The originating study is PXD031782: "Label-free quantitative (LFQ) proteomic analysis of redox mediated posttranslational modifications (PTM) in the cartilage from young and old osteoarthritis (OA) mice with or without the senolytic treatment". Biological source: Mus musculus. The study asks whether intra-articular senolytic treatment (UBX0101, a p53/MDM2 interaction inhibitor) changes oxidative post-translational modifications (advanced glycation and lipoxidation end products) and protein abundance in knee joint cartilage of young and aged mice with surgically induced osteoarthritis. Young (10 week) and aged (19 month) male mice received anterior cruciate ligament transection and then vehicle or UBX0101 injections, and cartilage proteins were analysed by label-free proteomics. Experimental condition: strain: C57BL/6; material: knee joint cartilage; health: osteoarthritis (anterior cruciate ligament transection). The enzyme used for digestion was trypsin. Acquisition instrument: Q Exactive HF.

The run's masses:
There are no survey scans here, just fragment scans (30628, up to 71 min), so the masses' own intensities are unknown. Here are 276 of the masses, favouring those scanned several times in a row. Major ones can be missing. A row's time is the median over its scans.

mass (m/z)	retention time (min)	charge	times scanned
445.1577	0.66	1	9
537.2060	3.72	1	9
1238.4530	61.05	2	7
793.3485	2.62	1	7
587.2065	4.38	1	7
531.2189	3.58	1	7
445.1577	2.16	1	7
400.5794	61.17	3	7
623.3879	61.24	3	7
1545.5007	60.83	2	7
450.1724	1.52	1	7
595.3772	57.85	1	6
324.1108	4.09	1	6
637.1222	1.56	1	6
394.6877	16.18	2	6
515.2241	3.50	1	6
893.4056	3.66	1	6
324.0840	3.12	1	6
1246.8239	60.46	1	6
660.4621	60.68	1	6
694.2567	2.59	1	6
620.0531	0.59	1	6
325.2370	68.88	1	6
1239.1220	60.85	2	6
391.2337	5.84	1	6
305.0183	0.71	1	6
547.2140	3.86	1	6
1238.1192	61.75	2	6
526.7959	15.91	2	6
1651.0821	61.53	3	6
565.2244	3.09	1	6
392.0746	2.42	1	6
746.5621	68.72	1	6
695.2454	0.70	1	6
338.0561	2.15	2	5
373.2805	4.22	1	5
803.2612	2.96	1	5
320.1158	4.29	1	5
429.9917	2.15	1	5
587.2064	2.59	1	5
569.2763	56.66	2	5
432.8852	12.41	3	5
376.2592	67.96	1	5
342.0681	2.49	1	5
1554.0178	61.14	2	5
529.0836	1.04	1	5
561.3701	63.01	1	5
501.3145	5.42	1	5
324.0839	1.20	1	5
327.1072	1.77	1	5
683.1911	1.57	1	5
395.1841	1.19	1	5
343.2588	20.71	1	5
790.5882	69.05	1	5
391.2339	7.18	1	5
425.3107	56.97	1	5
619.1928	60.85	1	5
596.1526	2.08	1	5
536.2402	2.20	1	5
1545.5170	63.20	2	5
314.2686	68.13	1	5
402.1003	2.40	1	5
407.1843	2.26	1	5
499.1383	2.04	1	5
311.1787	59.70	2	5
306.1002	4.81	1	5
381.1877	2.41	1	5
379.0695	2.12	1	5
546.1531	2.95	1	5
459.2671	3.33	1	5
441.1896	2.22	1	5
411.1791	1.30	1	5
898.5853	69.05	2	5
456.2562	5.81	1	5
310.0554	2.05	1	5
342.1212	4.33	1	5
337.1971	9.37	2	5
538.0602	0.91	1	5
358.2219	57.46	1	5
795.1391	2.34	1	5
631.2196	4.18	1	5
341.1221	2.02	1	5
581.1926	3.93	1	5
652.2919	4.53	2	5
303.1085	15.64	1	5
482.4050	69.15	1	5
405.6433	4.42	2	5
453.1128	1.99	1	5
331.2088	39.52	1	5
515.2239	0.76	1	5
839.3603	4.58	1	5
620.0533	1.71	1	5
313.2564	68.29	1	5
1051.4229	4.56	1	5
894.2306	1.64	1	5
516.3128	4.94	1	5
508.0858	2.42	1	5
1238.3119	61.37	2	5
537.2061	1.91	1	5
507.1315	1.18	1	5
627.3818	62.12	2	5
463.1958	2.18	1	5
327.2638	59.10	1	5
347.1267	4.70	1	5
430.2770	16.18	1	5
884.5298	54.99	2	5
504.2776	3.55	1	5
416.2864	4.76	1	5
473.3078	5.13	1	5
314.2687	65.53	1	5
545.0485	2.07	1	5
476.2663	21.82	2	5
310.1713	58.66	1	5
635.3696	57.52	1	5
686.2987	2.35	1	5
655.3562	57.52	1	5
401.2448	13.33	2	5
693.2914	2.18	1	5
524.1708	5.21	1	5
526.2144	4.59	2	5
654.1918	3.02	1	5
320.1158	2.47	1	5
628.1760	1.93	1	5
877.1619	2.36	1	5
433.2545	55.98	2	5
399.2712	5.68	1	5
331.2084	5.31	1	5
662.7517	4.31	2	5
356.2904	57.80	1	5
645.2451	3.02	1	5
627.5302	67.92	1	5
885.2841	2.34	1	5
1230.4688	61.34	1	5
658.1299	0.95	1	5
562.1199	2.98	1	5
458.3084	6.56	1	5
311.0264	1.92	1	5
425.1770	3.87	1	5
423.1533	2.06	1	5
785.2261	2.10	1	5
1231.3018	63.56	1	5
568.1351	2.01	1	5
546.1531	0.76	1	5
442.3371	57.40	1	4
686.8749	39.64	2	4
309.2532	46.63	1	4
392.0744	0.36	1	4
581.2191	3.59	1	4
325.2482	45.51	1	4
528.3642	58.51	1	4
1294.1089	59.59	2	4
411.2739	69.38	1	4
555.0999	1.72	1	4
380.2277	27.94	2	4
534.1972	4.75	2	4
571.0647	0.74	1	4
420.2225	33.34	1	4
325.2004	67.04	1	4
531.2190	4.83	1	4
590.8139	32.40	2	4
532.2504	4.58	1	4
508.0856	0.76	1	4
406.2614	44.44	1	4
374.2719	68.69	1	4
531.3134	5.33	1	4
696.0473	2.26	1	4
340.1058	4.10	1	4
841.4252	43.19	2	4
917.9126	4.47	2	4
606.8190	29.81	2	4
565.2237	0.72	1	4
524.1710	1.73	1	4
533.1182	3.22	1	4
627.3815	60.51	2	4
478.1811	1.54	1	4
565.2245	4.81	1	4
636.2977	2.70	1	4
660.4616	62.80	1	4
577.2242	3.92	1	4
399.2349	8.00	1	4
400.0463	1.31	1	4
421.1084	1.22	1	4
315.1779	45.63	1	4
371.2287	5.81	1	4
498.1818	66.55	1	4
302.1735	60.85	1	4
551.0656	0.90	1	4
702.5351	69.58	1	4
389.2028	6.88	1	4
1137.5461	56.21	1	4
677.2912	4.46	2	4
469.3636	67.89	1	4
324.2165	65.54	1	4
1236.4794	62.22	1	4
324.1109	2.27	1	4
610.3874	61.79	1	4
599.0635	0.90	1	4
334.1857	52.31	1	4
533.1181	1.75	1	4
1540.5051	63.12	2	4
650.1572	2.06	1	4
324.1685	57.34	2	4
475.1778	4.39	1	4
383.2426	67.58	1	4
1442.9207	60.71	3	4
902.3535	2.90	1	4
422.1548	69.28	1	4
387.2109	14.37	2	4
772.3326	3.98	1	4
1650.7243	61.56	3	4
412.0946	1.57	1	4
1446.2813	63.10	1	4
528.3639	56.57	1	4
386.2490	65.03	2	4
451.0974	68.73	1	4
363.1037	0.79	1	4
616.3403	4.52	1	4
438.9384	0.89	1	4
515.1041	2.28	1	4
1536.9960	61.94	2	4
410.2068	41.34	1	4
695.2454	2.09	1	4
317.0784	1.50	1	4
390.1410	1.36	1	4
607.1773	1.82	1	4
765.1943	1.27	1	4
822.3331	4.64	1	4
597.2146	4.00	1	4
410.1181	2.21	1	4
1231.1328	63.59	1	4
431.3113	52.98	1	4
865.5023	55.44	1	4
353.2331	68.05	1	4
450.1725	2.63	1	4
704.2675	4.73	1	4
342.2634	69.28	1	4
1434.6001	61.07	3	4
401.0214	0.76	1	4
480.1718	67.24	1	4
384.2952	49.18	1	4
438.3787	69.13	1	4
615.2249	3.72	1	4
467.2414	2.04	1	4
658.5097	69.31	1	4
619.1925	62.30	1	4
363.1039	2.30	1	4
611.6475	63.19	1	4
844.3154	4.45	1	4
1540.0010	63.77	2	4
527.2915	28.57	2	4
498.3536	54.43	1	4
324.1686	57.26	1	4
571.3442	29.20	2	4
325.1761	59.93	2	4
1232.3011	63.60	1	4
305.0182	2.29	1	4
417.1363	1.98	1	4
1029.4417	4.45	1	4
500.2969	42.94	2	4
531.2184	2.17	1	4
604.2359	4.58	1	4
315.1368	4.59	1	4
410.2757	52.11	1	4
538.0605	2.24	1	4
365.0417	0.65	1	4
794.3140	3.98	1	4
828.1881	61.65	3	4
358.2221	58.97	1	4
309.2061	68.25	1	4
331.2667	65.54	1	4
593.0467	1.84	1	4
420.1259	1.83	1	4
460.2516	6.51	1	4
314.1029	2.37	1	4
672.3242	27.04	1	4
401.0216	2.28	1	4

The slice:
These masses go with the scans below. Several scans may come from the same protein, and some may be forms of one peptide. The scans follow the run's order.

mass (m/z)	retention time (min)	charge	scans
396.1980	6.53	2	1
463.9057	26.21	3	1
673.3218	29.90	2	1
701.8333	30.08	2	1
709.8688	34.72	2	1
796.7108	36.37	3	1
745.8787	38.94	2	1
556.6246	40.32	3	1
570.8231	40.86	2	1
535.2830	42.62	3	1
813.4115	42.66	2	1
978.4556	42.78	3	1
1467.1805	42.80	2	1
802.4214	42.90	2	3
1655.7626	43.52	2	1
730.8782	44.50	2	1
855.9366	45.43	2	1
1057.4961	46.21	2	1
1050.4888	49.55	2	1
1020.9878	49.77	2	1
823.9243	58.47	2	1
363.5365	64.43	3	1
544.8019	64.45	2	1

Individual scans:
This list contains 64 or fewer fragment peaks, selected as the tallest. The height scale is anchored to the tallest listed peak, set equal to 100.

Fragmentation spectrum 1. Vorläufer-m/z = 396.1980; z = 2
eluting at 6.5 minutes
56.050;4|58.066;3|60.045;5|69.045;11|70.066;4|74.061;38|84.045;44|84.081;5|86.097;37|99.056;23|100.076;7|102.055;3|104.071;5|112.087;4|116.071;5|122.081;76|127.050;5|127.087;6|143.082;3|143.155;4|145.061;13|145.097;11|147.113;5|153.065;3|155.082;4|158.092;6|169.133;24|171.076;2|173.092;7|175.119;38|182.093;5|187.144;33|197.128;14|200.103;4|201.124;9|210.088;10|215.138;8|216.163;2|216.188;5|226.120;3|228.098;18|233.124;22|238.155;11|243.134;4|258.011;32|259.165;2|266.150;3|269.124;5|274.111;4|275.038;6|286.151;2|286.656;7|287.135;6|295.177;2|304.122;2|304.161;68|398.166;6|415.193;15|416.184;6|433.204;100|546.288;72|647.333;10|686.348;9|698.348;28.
ID: GSTLEER, high, 95%
Protein: Collagen alpha-1(XII) chain (Col12a1, Q60847)
Matched peaks:
y3 433.204
y4 546.288
y2 304.161
imm E-H2O 84.045
y1 175.119
imm T 74.061
imm L/I 86.097
int(TL-CO) 187.144
b3-H2O 228.098
y3-H2O 415.193
int(TL-H2O) 197.128
b2 145.061
y5 647.333
int(TL) 215.138
y1-NH3 158.092
y2-NH3 287.135
imm S 60.045
b2-H2O 127.050
imm R-NH3 112.087
int(LE) 243.134
imm E 102.055
y2-H2O 286.151

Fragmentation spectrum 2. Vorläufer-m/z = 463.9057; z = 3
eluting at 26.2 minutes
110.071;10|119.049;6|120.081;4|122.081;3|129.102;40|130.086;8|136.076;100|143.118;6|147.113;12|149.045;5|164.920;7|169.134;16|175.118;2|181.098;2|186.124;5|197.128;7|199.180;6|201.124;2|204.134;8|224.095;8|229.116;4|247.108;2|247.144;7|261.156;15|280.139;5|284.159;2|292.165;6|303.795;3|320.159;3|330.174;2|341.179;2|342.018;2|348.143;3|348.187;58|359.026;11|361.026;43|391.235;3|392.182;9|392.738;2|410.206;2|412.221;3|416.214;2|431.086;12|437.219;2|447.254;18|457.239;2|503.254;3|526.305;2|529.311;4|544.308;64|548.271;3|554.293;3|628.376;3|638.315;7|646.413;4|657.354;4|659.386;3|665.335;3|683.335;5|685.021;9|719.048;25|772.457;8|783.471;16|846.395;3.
ID: YKVEYYPVSGGK, very high, 99%
Protein: Collagen alpha-1(XII) chain (Col12a1, Q60847)
Matched peaks:
imm Y 136.076
y6 544.308
y4 348.187
y1-H2O 129.102
y5 447.254
int(PV-CO) 169.134
y3 261.156
y1 147.113
int(VEY) 392.182
y1-NH3 130.086
y2 204.134
int(PV) 197.128
b2 292.165
y2-H2O 186.124
b5 683.335
int(VE) 229.116
b3 391.235
b6 846.395
b4-NH3 503.254
b5-H2O 665.335
int(PVS) 284.159
int(VE-CO) 201.124
int(PVSG) 341.179
y4-H2O 330.174
y6-H2O 526.305

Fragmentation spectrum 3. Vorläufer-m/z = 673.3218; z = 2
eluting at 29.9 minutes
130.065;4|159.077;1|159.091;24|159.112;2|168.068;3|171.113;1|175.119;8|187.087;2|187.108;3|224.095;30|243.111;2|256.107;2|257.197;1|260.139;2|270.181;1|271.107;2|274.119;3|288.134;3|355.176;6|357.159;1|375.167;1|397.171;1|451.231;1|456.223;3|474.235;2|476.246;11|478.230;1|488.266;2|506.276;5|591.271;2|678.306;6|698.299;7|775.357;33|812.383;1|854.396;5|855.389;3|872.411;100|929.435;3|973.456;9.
ID: VSWTPPSDSVDR, very high, 99%
Protein: Collagen alpha-1(XII) chain (Col12a1, Q60847)
Matched peaks:
y8 872.411
y7 775.357
imm W 159.091
y4 476.246
y9 973.456
y1 175.119
b3-H2O 355.176
y6 678.306
y8-H2O 854.396
b2 187.108
y8-NH3 855.389
b4-H2O 456.223
int(SW) 274.119
int(WT) 288.134
int(WT-CO) 260.139
y5 591.271
a2 159.112
int(SW-H2O) 256.107
b4 474.235
y9-H2O++ 478.230
int(PPSD) 397.171
int(SWT) 375.167

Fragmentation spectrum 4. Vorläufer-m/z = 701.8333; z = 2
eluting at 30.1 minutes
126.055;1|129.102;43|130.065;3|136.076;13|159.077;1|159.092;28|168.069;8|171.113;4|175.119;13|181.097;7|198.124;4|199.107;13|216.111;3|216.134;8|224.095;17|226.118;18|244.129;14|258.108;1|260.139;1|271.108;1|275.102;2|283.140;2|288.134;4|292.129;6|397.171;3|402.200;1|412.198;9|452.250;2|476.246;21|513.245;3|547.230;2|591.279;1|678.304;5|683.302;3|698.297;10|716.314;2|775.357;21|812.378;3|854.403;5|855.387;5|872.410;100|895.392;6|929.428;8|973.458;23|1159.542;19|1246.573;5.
Compared with scan 3, this peptide measures about 57.02 Da heavier. Shared peaks include that scan's y1, y4, y5, y6, y7, y8 and y9. Shifted by that mass: scan 3's b2 to 244.129.
ID: (+57.02)-VSWTPPSDSVDR, high, 85%
Protein: Collagen alpha-1(XII) chain (Col12a1, Q60847)
Matched peaks:
y8 872.410
a1 129.102
imm W 159.092
y9 973.458
y4 476.246
y7 775.357
y10 1159.542
b2-H2O 226.118
b2 244.129
y1 175.119
int(TP) 199.107
b3-H2O 412.198
a2 216.134
int(TP-H2O) 181.097
y8-NH3 855.387
y8-H2O 854.403
y11 1246.573
y6 678.304
int(WT) 288.134
int(TP-CO) 171.113
b4-H2O 513.245
int(PPSD) 397.171
y5 591.279
int(WT-CO) 260.139

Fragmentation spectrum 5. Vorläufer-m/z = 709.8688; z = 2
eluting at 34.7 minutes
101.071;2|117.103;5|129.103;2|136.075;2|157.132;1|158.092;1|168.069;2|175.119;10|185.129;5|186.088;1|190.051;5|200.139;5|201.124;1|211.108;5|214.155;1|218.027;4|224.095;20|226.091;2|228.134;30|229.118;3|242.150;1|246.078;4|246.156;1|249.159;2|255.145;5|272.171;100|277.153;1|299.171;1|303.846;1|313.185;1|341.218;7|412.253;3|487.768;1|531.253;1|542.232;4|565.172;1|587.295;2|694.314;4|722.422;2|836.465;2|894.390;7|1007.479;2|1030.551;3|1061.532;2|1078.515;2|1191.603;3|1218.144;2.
ID: VQIALAQ(+0.98)YSGDPR, very high, 98%
Protein: Collagen alpha-1(XII) chain (Col12a1, Q60847)
Matched peaks:
y2 272.171
b2 228.134
y1 175.119
y8 894.390
b3 341.218
y2-NH3 255.145
b2-NH3 211.108
int(IA) 185.129
a2 200.139
y6 694.314
b4 412.253
y11 1191.603
y10 1078.515
y9 1007.479
imm Y 136.075
y11-H2O++ 587.295
imm Q 101.071
int(QI) 242.150
int(QI-CO) 214.155
int(IA-CO) 157.132
y1-NH3 158.092
y5 531.253
int(QIA) 313.185

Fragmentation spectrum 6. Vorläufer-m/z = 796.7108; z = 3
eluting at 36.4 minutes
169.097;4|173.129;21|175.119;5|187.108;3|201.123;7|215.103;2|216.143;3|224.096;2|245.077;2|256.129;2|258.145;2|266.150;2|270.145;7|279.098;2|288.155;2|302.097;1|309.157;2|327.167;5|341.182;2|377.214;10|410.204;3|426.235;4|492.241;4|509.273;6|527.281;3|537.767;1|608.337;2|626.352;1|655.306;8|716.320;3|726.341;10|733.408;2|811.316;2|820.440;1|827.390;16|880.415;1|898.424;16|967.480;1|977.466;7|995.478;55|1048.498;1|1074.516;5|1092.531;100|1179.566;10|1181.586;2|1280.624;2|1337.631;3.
ID: TVSVSAVYDEGTSPPATAYDTTR, very high, 99%
Protein: Collagen alpha-1(XII) chain (Col12a1, Q60847)
Matched peaks:
y10 1092.531
y9 995.478
a2 173.129
y7 827.390
y8 898.424
y11 1179.566
y3 377.214
y6 726.341
y5 655.306
y9-H2O 977.466
b3-H2O 270.145
b2 201.123
y10-H2O 1074.516
y1 175.119
y4 492.241
int(PA) 169.097
b6-H2O 527.281
y13 1337.631
int(VS) 187.108
int(YD) 279.098
int(DE) 245.077
b3 288.155
int(VSA) 258.145
int(PATA) 341.182
int(PPA) 266.150
int(DEG) 302.097
y8-H2O 880.415
y10-H2O++ 537.767
b7-H2O 626.352

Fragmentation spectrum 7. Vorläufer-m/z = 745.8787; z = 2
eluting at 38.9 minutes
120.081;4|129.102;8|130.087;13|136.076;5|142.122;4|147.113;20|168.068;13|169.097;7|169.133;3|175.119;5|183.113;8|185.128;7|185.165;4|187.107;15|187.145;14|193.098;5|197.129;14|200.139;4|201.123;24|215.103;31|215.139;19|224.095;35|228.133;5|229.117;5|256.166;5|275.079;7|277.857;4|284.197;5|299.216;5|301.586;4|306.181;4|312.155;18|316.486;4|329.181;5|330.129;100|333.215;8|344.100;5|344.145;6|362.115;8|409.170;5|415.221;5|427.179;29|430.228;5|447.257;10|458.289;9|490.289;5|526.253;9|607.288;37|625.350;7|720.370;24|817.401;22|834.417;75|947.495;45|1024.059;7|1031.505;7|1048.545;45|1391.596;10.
ID: VDDLTINLC(+57.02)NSVK, very high, 99%
Protein: Collagen alpha-1(XII) chain (Col12a1, Q60847)
Matched peaks:
b3 330.129
y7 834.417
y8 947.495
y9 1048.545
y5 607.288
b2 215.103
int(DL-CO) 201.123
y6 720.370
y1 147.113
int(LT) 215.139
a2 187.107
int(LT-H2O) 197.129
int(LT-CO) 187.145
y1-NH3 130.087
y4 447.257
b5-H2O 526.253
y1-H2O 129.102
int(C(+57.02)NS) 362.115
y3 333.215
int(C(+57.02)N) 275.079
y9-NH3 1031.505
int(DDL) 344.145
int(DL) 229.117
int(TIN) 329.181
int(C(+57.02)NS-H2O) 344.100
y4-NH3 430.228
int(IN) 228.133
int(IN-CO) 200.139

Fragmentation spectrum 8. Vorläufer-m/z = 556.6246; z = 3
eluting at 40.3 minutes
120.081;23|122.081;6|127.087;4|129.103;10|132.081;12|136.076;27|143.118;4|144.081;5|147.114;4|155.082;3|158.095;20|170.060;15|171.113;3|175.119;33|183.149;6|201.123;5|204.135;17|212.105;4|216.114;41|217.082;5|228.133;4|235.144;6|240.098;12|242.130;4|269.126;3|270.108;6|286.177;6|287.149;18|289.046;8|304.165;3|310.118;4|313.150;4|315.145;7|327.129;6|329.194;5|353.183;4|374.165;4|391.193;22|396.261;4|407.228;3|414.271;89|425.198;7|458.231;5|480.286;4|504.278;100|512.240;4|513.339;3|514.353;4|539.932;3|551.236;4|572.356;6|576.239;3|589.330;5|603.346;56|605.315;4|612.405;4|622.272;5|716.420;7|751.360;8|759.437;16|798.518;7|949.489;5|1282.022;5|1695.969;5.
ID: GPGDLEAPTNLVISER, very high, 99%
Protein: Collagen alpha-1(XII) chain (Col12a1, Q60847)
Matched peaks:
y4 504.278
y5 603.346
y1 175.119
y3 391.193
y1-NH3 158.095
b4 327.129
int(PGD) 270.108
a2 127.087
y3-NH3 374.165
int(PTN) 313.150
b3 212.105
y2 304.165
b2 155.082
y7-NH3++ 407.228

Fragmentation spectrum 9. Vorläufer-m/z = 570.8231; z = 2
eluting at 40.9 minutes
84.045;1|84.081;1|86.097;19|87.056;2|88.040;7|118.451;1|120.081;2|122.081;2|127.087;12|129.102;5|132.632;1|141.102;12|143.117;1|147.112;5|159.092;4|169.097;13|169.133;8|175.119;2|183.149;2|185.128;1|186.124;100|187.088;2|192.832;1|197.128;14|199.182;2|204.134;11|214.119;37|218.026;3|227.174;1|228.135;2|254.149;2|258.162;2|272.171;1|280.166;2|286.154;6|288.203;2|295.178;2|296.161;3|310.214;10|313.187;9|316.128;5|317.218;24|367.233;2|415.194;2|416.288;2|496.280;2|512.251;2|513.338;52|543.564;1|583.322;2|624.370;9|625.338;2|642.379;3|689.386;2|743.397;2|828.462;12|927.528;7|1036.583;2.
ID: NVVWEPVLGK, very high, 99%
Protein: Collagen alpha-1(XII) chain (Col12a1, Q60847)
Matched peaks:
a2 186.124
y5 513.338
b2 214.119
y3 317.218
imm L/I 86.097
int(PV) 197.128
y7 828.462
y2 204.134
int(PVL) 310.214
y6-H2O 624.370
b3 313.187
int(PV-CO) 169.133
y8 927.528
int(VW) 286.154
y1 147.112
y1-H2O 129.102
int(WE) 316.128
imm W 159.092
y6 642.379
b3-NH3 296.161
int(PVLG) 367.233
y4 416.288
b3-H2O 295.178
int(VW-CO) 258.162
a1 87.056
int(VWE) 415.194
int(VWEP) 512.251
imm K-NH3 84.081
imm E-H2O 84.045

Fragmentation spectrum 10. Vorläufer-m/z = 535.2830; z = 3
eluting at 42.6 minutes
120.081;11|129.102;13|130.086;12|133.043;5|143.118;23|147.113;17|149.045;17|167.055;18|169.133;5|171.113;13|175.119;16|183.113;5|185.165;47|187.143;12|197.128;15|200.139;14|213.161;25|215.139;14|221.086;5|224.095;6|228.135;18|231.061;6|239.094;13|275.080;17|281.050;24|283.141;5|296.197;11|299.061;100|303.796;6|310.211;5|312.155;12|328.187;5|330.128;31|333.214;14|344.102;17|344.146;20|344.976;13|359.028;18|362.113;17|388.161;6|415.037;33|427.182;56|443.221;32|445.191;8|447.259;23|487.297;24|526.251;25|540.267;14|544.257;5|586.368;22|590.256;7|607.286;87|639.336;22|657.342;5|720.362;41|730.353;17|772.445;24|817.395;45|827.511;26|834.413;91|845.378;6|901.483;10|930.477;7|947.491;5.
Against scan 7, this peptide measures about 113.08 Da heavier. Recurring here: scan 7's y1, y3, y4, y5, y6, y7 and y8. Moved by the same mass: scan 7's b2 to 328.187 (b3 here), b3 to 443.221 (b4 here).
ID: IVDDLTINLC(+57.02)NSVK, very high, 98%
Protein: Collagen alpha-1(XII) chain (Col12a1, Q60847)
Matched peaks:
y7 834.413
y5 607.286
a2 185.165
y7-NH3 817.395
y6 720.362
b4 443.221
int(VDD) 330.128
b2 213.161
y4 447.259
b6-H2O 639.336
int(DDL) 344.146
y1 147.113
int(C(+57.02)NS) 362.113
int(C(+57.02)NS-H2O) 344.102
y3 333.214
y1-H2O 129.102
y1-NH3 130.086
int(DDLT) 445.191
y8-NH3 930.477
y5-NH3 590.256
b3 328.187
y8 947.491
b6 657.342
imm C(cam) 133.043

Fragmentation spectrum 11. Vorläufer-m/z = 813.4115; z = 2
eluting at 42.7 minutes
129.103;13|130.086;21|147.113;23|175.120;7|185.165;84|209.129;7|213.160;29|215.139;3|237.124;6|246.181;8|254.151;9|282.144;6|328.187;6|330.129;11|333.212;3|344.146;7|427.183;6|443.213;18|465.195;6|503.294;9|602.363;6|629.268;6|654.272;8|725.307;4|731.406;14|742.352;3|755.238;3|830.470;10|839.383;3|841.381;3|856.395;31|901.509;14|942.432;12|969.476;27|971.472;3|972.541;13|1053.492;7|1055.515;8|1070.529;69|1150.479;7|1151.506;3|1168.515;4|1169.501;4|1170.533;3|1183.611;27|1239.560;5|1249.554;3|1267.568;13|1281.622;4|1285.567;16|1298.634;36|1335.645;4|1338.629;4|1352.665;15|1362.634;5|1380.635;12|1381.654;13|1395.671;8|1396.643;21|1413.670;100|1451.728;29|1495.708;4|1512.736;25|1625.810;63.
ID: no reliable match

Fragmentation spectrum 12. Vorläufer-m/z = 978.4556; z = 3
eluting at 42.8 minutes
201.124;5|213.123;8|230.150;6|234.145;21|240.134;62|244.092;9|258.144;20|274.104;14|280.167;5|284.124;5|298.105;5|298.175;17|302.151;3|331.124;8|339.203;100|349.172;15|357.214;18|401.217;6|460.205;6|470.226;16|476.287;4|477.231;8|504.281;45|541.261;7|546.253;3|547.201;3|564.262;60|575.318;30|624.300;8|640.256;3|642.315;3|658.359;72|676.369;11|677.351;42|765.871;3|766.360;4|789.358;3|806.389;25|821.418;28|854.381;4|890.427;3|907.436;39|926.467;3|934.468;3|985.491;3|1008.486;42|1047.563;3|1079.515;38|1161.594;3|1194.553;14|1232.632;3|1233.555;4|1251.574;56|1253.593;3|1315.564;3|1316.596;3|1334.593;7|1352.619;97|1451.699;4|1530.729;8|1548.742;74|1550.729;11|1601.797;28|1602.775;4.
ID: (+57.02)-ISVFATYSSGEGEPVTGDATTELSQDSK, moderate, 75%
Protein: Collagen alpha-1(XII) chain (Col12a1, Q60847), if the peptide is right
Matched peaks:
b3-H2O 339.203
y13 1352.619
y15 1548.742
b6-H2O 658.359
b2-H2O 240.134
y5 564.262
y12 1251.574
b4 504.281
y6 677.351
y9 1008.486
y8 907.436
y10 1079.515
b5 575.318
b7-H2O 821.418
y7 806.389
y2 234.145
b2 258.144
b3 357.214
int(PVT) 298.175
int(PVTGD) 470.226
y3 349.172
int(SGE) 274.104
y11 1194.553
b6 676.369
int(QD) 244.092
int(SQD) 331.124
y4 477.231
y15-H2O 1530.729
y13-H2O 1334.593
int(PVTGDA) 541.261
y4-NH3 460.205
a2 230.150
int(GEP) 284.124
int(VT) 201.124
int(PVT-H2O) 280.167
y15-NH3++ 766.360
y12-H2O 1233.555
a4 476.287
y14 1451.699
y5-H2O 546.253
b8 926.467
y15-H2O++ 765.871
y7-NH3 789.358

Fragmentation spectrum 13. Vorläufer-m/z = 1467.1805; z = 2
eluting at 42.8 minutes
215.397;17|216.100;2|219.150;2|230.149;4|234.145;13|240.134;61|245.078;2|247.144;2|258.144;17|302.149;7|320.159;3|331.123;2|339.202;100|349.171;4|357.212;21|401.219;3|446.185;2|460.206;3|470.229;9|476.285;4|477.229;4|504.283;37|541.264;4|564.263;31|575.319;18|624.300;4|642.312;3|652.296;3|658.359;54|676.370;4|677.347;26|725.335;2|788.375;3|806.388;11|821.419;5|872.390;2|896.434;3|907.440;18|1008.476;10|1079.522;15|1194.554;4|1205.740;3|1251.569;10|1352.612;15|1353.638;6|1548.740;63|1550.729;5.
ID: (+57.02)-ISVFATYSSGEGEPVTGDATTELSQDSK, moderate, 75%
Protein: Collagen alpha-1(XII) chain (Col12a1, Q60847), if the peptide is right
Matched peaks:
b3-H2O 339.202
y15 1548.740
b2-H2O 240.134
b6-H2O 658.359
b4 504.283
y5 564.263
y6 677.347
b3 357.212
b5 575.319
y8 907.440
b2 258.144
y10 1079.522
y13 1352.612
y2 234.145
y7 806.388
y9 1008.476
y12 1251.569
int(FAT-H2O) 302.149
b7-H2O 821.419
y3 349.171
b6 676.370
y4 477.229
a2 230.149
a4 476.285
y11 1194.554
int(PVTGDA) 541.264
int(FAT) 320.159
y7-H2O 788.375
y4-NH3 460.206
int(VF) 247.144
int(SQD) 331.123
int(SQ) 216.100
int(VF-CO) 219.150

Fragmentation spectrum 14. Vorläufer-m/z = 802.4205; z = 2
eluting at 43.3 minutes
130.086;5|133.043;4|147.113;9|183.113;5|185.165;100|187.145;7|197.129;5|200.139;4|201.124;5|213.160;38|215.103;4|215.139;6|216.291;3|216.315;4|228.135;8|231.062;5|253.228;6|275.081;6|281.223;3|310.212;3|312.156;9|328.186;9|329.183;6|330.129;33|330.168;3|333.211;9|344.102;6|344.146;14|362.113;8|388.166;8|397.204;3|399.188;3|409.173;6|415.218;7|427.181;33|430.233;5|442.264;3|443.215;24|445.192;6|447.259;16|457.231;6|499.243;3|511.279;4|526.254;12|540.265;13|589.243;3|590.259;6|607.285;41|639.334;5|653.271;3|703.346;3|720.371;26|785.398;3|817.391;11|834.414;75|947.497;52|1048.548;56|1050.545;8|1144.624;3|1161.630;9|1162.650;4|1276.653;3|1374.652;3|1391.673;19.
Same neutral mass as scan 10, in a different charge state. Shared peaks include scan 10's b4, y1, y3, y4, y5, y6, y7 and y8.
ID: IVDDLTINLC(+57.02)NSVK, very high, 99%
Protein: Collagen alpha-1(XII) chain (Col12a1, Q60847)
Matched peaks:
a2 185.165
y7 834.414
y9 1048.548
y8 947.497
y5 607.285
b2 213.160
int(VDD) 330.129
y6 720.371
b4 443.215
y12 1391.673
y4 447.259
int(DDL) 344.146
y7-NH3 817.391
y10 1161.630
y3 333.211
int(DLT-H2O) 312.156
b3 328.186
y1 147.113
int(C(+57.02)NS) 362.113
int(NLC(+57.02)) 388.166
int(IN) 228.135
int(LT-CO) 187.145
a4 415.218
int(LT) 215.139
int(C(+57.02)NS-H2O) 344.102
int(TIN) 329.183
y5-NH3 590.259
int(C(+57.02)N) 275.081
int(DDLT) 445.192
int(LT-H2O) 197.129
b6-H2O 639.334
y1-NH3 130.086
int(DD) 231.062
y4-NH3 430.233
int(IN-CO) 200.139
int(VD) 215.103
imm C(cam) 133.043
y11 1276.653
int(DLT) 330.168
int(LTIN) 442.264
y12-NH3 1374.652
y6-NH3 703.346

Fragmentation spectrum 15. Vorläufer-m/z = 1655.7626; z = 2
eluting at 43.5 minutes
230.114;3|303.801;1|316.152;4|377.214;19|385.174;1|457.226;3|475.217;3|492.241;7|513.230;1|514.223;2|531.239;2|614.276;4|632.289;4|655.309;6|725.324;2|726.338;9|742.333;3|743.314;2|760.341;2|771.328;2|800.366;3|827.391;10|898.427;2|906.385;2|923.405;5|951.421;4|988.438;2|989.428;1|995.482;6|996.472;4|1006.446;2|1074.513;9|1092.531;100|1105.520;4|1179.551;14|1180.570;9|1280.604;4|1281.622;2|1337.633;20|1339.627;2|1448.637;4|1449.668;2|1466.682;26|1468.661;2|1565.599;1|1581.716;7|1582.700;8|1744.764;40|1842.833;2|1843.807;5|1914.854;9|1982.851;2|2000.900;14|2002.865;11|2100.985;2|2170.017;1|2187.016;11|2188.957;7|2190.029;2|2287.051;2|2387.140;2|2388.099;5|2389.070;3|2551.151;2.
Compared with scan 6, this peptide measures about 922.40 Da heavier. Shared peaks include scan 6's y5, y6, y7, y8, y9, y10, y11 and y13.
ID: DLSSQTQYTVSVSAVYDEGTSPPATAYDTTR, very high, 99%
Protein: Collagen alpha-1(XII) chain (Col12a1, Q60847)
Matched peaks:
y10 1092.531
y16 1744.764
y14 1466.682
y13 1337.633
y3 377.214
y11 1179.551
y7 827.391
y6 726.338
y18 1914.854
y10-H2O 1074.513
y4 492.241
y15 1581.716
y9 995.482
y5 655.309
y17 1843.807
y23 2388.099
b8 923.405
b6-H2O 614.276
b3 316.152
y12 1280.604
y14-H2O 1448.637
b6 632.289
b10-H2O 1105.520
b7-H2O 742.333
int(QT) 230.114
y4-NH3 475.217
y22 2287.051
y20 2100.985
b9-H2O 1006.446
y24 2551.151
b5 531.239
y8 898.427
b7 760.341
b8-NH3 906.385
b14-H2O 1449.668
b7-NH3 743.314
b5-NH3 514.223
y21-H2O 2170.017
b4-H2O 385.174
b5-H2O 513.230

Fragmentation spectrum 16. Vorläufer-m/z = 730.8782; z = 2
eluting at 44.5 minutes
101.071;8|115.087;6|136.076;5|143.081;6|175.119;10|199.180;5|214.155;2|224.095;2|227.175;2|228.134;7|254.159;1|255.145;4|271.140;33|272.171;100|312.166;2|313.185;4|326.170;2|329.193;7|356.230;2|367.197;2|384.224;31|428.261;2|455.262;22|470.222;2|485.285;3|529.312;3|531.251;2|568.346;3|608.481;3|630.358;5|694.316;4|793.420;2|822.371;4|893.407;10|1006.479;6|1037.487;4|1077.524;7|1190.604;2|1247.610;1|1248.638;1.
Compared with scan 5, the neutral mass is about 42.02 Da heavier. The peaks in common include that scan's y1, y2, y5 and y6.
ID: (+43.01)-VQIALAQYSGDPR, high, 90%
Protein: Collagen alpha-1(XII) chain (Col12a1, Q60847)
Matched peaks:
y2 272.171
b2 271.140
b3 384.224
b4 455.262
y8 893.407
y1 175.119
imm Q 101.071
y10 1077.524
y9 1006.479
b1 143.081
a1 115.087
imm Y 136.076
y6 694.316
y7 822.371
y2-NH3 255.145
int(QIA) 313.185
b5 568.346
y11 1190.604
a3 356.230
y5 531.251
b3-NH3 367.197
y2-H2O 254.159

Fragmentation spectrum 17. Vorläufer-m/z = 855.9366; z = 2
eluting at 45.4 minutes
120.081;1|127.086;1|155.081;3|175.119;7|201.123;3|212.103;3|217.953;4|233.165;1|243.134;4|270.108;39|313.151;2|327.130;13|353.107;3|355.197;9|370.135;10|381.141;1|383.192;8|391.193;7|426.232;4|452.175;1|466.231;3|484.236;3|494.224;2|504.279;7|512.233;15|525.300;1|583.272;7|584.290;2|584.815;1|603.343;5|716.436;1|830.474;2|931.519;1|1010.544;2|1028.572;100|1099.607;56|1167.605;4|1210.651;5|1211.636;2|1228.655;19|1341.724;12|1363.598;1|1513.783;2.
Relative to scan 8, the neutral mass is about 43.01 Da heavier. Shared peaks include scan 8's y1, y3, y4 and y5. Shifted by that mass: that scan's b4 to 370.135.
ID: (+43.01)-GPGDLEAPTNLVISER, moderate, 75%
Protein: Collagen alpha-1(XII) chain (Col12a1, Q60847), if the peptide is right
Matched peaks:
y9 1028.572
y10 1099.607
int(PGD) 270.108
y11 1228.655
int(PGDLE) 512.233
y12 1341.724
b4 370.135
int(PGDL) 383.192
y1 175.119
int(PGDLEA) 583.272
y3 391.193
y4 504.279
y11-H2O 1210.651
y5 603.343
int(PTNL) 426.232
int(LE) 243.134
int(IS) 201.123
int(PG) 155.081
int(PTN) 313.151
y11-NH3 1211.636
y7 830.474
y14 1513.783
int(PTNLV) 525.300
y6 716.436
y8 931.519
int(PG-CO) 127.086

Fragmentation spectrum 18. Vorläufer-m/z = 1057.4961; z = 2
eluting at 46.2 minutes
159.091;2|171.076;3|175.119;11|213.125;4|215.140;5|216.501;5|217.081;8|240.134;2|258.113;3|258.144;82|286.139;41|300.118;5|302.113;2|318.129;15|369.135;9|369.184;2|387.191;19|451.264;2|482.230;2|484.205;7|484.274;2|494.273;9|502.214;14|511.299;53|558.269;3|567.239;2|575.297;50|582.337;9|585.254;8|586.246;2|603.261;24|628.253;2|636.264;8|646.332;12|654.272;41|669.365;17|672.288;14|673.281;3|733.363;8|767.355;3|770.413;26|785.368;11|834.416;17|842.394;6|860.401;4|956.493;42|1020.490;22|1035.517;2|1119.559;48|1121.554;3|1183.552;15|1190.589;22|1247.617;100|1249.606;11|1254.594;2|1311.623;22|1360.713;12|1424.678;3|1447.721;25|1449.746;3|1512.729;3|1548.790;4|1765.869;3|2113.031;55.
ID: (+57.02)-DITDTSIGAYWTSAP(+15.99)GMVR, low, 55% / (+57.02)-DITDTSIGAYWTSAPGM(+15.99)VR, very low, 20%
The fragments leave the site open.
Protein: Collagen alpha-1(XII) chain (Col12a1, Q60847), if the peptide is right
Matched peaks for the first candidate:
a2 258.144
y5 575.297
b2 286.139
b5 603.261
y12 1311.623
y9 1020.490
b3 387.191
y8 834.416
y10 1183.552
int(TDT) 318.129
b6-H2O 672.288
b4 502.214
y6 646.332
y1 175.119
b7-H2O 785.368
y7 733.363
int(TD) 217.081
b5-H2O 585.254
b4-H2O 484.205
b8-H2O 842.394
int(IT) 215.140
int(TDT-H2O) 300.118
b8 860.401
int(P(+15.99)G) 171.076
y5-NH3 558.269
y13 1424.678
y11 1254.594
imm W 159.091

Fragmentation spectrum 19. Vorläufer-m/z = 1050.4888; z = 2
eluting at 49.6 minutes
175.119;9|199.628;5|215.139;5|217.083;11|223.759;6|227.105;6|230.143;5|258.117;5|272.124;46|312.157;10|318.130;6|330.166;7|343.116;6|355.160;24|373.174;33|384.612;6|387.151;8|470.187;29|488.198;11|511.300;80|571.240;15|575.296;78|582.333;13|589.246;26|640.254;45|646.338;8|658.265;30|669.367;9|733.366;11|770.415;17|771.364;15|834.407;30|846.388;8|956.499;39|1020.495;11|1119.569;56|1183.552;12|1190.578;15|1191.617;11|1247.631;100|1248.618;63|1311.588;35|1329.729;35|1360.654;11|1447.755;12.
ID: (+43.01)-DITDTSIGAYWTSAP(+15.99)GMVR, moderate, 70% / (+43.01)-DITDTSIGAYWTSAPGM(+15.99)VR, very low, 15%
The fragments leave the site open.
Protein: Collagen alpha-1(XII) chain (Col12a1, Q60847)
Matched peaks for the first candidate:
y5 575.296
b2 272.124
b3 373.174
y8 834.407
b6-H2O 658.265
b4-H2O 470.187
b5 589.246
b3-H2O 355.160
b5-H2O 571.240
y10 1183.552
y7 733.366
y9 1020.495
b4 488.198
int(ITD-H2O) 312.157
y1 175.119
b8 846.388
y6 646.338
int(ITD) 330.166
int(TDT) 318.130

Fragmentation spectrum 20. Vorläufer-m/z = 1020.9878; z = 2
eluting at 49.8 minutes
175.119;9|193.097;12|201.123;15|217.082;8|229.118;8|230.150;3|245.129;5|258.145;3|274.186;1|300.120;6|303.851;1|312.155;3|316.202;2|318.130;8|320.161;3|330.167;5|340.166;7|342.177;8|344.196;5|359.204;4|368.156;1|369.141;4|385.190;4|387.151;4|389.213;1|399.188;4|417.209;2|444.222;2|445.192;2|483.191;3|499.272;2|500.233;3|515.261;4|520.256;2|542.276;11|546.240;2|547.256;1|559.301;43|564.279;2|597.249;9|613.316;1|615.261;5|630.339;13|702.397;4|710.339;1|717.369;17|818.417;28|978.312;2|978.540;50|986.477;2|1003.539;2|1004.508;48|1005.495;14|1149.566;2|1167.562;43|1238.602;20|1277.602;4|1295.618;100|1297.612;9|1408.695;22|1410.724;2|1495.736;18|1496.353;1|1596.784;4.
ID: DITDTSIGAYWTSAPGMVR, very high, 99%
Protein: Collagen alpha-1(XII) chain (Col12a1, Q60847)
Matched peaks:
y12 1295.618
y9 1004.508
y5 559.301
y10 1167.562
y8 818.417
y13 1408.695
y11 1238.602
y14 1495.736
y7 717.369
a2 201.123
y6 630.339
y5-NH3 542.276
y1 175.119
int(TD) 217.082
b2 229.118
int(TDT) 318.130
int(TDT-H2O) 300.120
b3 330.167
b6-H2O 615.261
y15 1596.784
y12-H2O 1277.602
int(PGMV) 385.190
b3-H2O 312.155
int(SIG) 258.145
y9-H2O 986.477
b4 445.192
b5 546.240
y6-NH3 613.316
y2 274.186

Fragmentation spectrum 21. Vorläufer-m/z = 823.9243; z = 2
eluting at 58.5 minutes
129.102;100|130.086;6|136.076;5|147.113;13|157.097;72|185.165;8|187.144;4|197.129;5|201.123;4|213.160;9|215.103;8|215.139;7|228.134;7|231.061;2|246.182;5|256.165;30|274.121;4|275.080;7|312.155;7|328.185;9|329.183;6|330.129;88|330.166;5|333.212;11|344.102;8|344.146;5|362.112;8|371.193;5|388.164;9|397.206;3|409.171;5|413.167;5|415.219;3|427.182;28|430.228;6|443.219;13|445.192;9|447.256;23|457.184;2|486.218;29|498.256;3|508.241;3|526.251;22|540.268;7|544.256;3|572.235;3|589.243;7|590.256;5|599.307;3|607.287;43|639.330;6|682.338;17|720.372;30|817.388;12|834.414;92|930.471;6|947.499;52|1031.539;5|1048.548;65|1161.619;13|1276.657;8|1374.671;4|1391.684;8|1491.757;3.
Relative to scan 10, the neutral mass is about 43.01 Da heavier. Recurring here: scan 10's y1, y3, y4, y5, y6, y7 and y8. Moved by the same mass: that scan's b2 to 256.165, b3 to 371.193, b4 to 486.218.
ID: (+43.01)-IVDDLTINLC(+57.02)NSVK, high, 90%
Protein: Collagen alpha-1(XII) chain (Col12a1, Q60847)
Matched peaks:
a1 129.102
y7 834.414
int(VDD) 330.129
b1 157.097
y9 1048.548
y8 947.499
y5 607.287
y6 720.372
b2 256.165
b4 486.218
y4 447.256
b6-H2O 682.338
y1 147.113
y7-NH3 817.388
y3 333.212
int(NLC(+57.02)) 388.164
int(DDLT) 445.192
y12 1391.684
int(VD) 215.103
int(C(+57.02)NS-H2O) 344.102
y11 1276.657
int(C(+57.02)NS) 362.112
int(IN) 228.134
int(DLT-H2O) 312.155
int(LT) 215.139
int(C(+57.02)N) 275.080
y8-NH3 930.471
y1-NH3 130.086
y4-NH3 430.228
int(TIN) 329.183
b3 371.193
y5-NH3 590.256
int(DLT) 330.166
int(DDL) 344.146
int(LT-H2O) 197.129
y2 246.182
int(LC(+57.02)) 274.121
int(LT-CO) 187.144
b5 599.307
int(DD) 231.061

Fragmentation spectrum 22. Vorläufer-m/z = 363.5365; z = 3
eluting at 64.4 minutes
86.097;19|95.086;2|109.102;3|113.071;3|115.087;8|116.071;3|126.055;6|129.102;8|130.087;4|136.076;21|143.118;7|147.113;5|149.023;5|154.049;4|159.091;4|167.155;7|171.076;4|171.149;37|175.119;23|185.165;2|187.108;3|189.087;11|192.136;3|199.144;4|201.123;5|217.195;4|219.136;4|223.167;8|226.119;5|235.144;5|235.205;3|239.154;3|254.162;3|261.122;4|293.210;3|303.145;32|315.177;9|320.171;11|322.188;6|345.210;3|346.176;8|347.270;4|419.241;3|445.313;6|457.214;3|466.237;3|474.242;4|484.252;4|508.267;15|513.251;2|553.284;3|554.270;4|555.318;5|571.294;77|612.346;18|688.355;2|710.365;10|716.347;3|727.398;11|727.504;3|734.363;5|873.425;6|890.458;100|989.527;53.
ID: VVYRPQGGGR, very high, 99%
Protein: Collagen alpha-1(XII) chain (Col12a1, Q60847)
Matched peaks:
y8 890.458
y6 571.294
y9 989.527
a2 171.149
y1 175.119
imm Y 136.076
y7 727.398
int(YR) 320.171
y7-NH3 710.365
y8-NH3 873.425
int(PQ) 226.119
b2 199.144
y5 474.242
y6-NH3 554.270
int(VYR) 419.241
y5-NH3 457.214
int(RP) 254.162

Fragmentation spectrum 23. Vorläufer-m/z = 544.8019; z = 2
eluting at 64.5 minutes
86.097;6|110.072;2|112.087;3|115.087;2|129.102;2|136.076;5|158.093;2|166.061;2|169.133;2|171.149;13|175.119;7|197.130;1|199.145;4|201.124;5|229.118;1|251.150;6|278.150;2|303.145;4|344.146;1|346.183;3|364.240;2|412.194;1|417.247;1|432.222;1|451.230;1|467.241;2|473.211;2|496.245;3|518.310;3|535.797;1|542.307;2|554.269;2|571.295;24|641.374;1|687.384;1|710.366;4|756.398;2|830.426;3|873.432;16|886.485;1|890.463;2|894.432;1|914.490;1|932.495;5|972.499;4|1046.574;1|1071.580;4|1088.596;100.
The same neutral mass as scan 22, in a different charge state and at about the same time. Recurring here: that scan's b2, y1, y6 and y8.
ID: VVYRPQGGGR, high, 90%
Protein: Collagen alpha-1(XII) chain (Col12a1, Q60847)
Matched peaks:
prec 1088.596
y6 571.295
y8-NH3 873.432
a2 171.149
y1 175.119
imm Y 136.076
y7-NH3 710.366
b2 199.145
y9-NH3 972.499
b4 518.310
imm R-NH3 112.087
y4 346.183
y6-NH3 554.269
y8 890.463
y1-NH3 158.093
b9 914.490
prec-H2O++ 535.797

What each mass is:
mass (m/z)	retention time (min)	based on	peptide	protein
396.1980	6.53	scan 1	GSTLEER	Col12a1
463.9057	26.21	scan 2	YKVEYYPVSGGK	Col12a1
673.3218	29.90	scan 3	VSWTPPSDSVDR	Col12a1
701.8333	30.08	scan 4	(+57.02)-VSWTPPSDSVDR	Col12a1
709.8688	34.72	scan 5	VQIALAQ(+0.98)YSGDPR	Col12a1
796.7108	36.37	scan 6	TVSVSAVYDEGTSPPATAYDTTR	Col12a1
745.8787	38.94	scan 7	VDDLTINLC(+57.02)NSVK	Col12a1
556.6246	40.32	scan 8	GPGDLEAPTNLVISER	Col12a1
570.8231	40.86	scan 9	NVVWEPVLGK	Col12a1
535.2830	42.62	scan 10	IVDDLTINLC(+57.02)NSVK	Col12a1
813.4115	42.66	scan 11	unassigned	-
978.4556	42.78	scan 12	(+57.02)-ISVFATYSSGEGEPVTGDATTELSQDSK (uncertain)	Col12a1, if the peptide is right
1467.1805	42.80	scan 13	(+57.02)-ISVFATYSSGEGEPVTGDATTELSQDSK (uncertain)	Col12a1, if the peptide is right
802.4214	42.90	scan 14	IVDDLTINLC(+57.02)NSVK	Col12a1
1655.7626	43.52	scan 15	DLSSQTQYTVSVSAVYDEGTSPPATAYDTTR	Col12a1
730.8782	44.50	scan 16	(+43.01)-VQIALAQYSGDPR	Col12a1
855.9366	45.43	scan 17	(+43.01)-GPGDLEAPTNLVISER (uncertain)	Col12a1, if the peptide is right
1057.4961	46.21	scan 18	(+57.02)-DITDTSIGAYWTSAP(+15.99)GMVR (uncertain)	Col12a1, if the peptide is right
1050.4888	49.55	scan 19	(+43.01)-DITDTSIGAYWTSAP(+15.99)GMVR (site uncertain)	Col12a1
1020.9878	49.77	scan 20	DITDTSIGAYWTSAPGMVR	Col12a1
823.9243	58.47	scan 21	(+43.01)-IVDDLTINLC(+57.02)NSVK	Col12a1
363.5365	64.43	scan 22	VVYRPQGGGR	Col12a1
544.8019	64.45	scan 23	VVYRPQGGGR	Col12a1

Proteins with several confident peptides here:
- Scans 1, 2, 3, 4, 5, 6, 7, 8, 9, 10, 14, 15, 16, 19, 20, 21, 22 and 23: 12 peptides of Collagen alpha-1(XII) chain (Col12a1, Q60847). These scans cover residues 899-905, 915-933, 1028-1037, 1236-1248, 1367-1396, 1403-1426, 1583-1592 and 1623-1653 of its 3120 residues. Scans 12, 13, 17 and 18 may belong here too.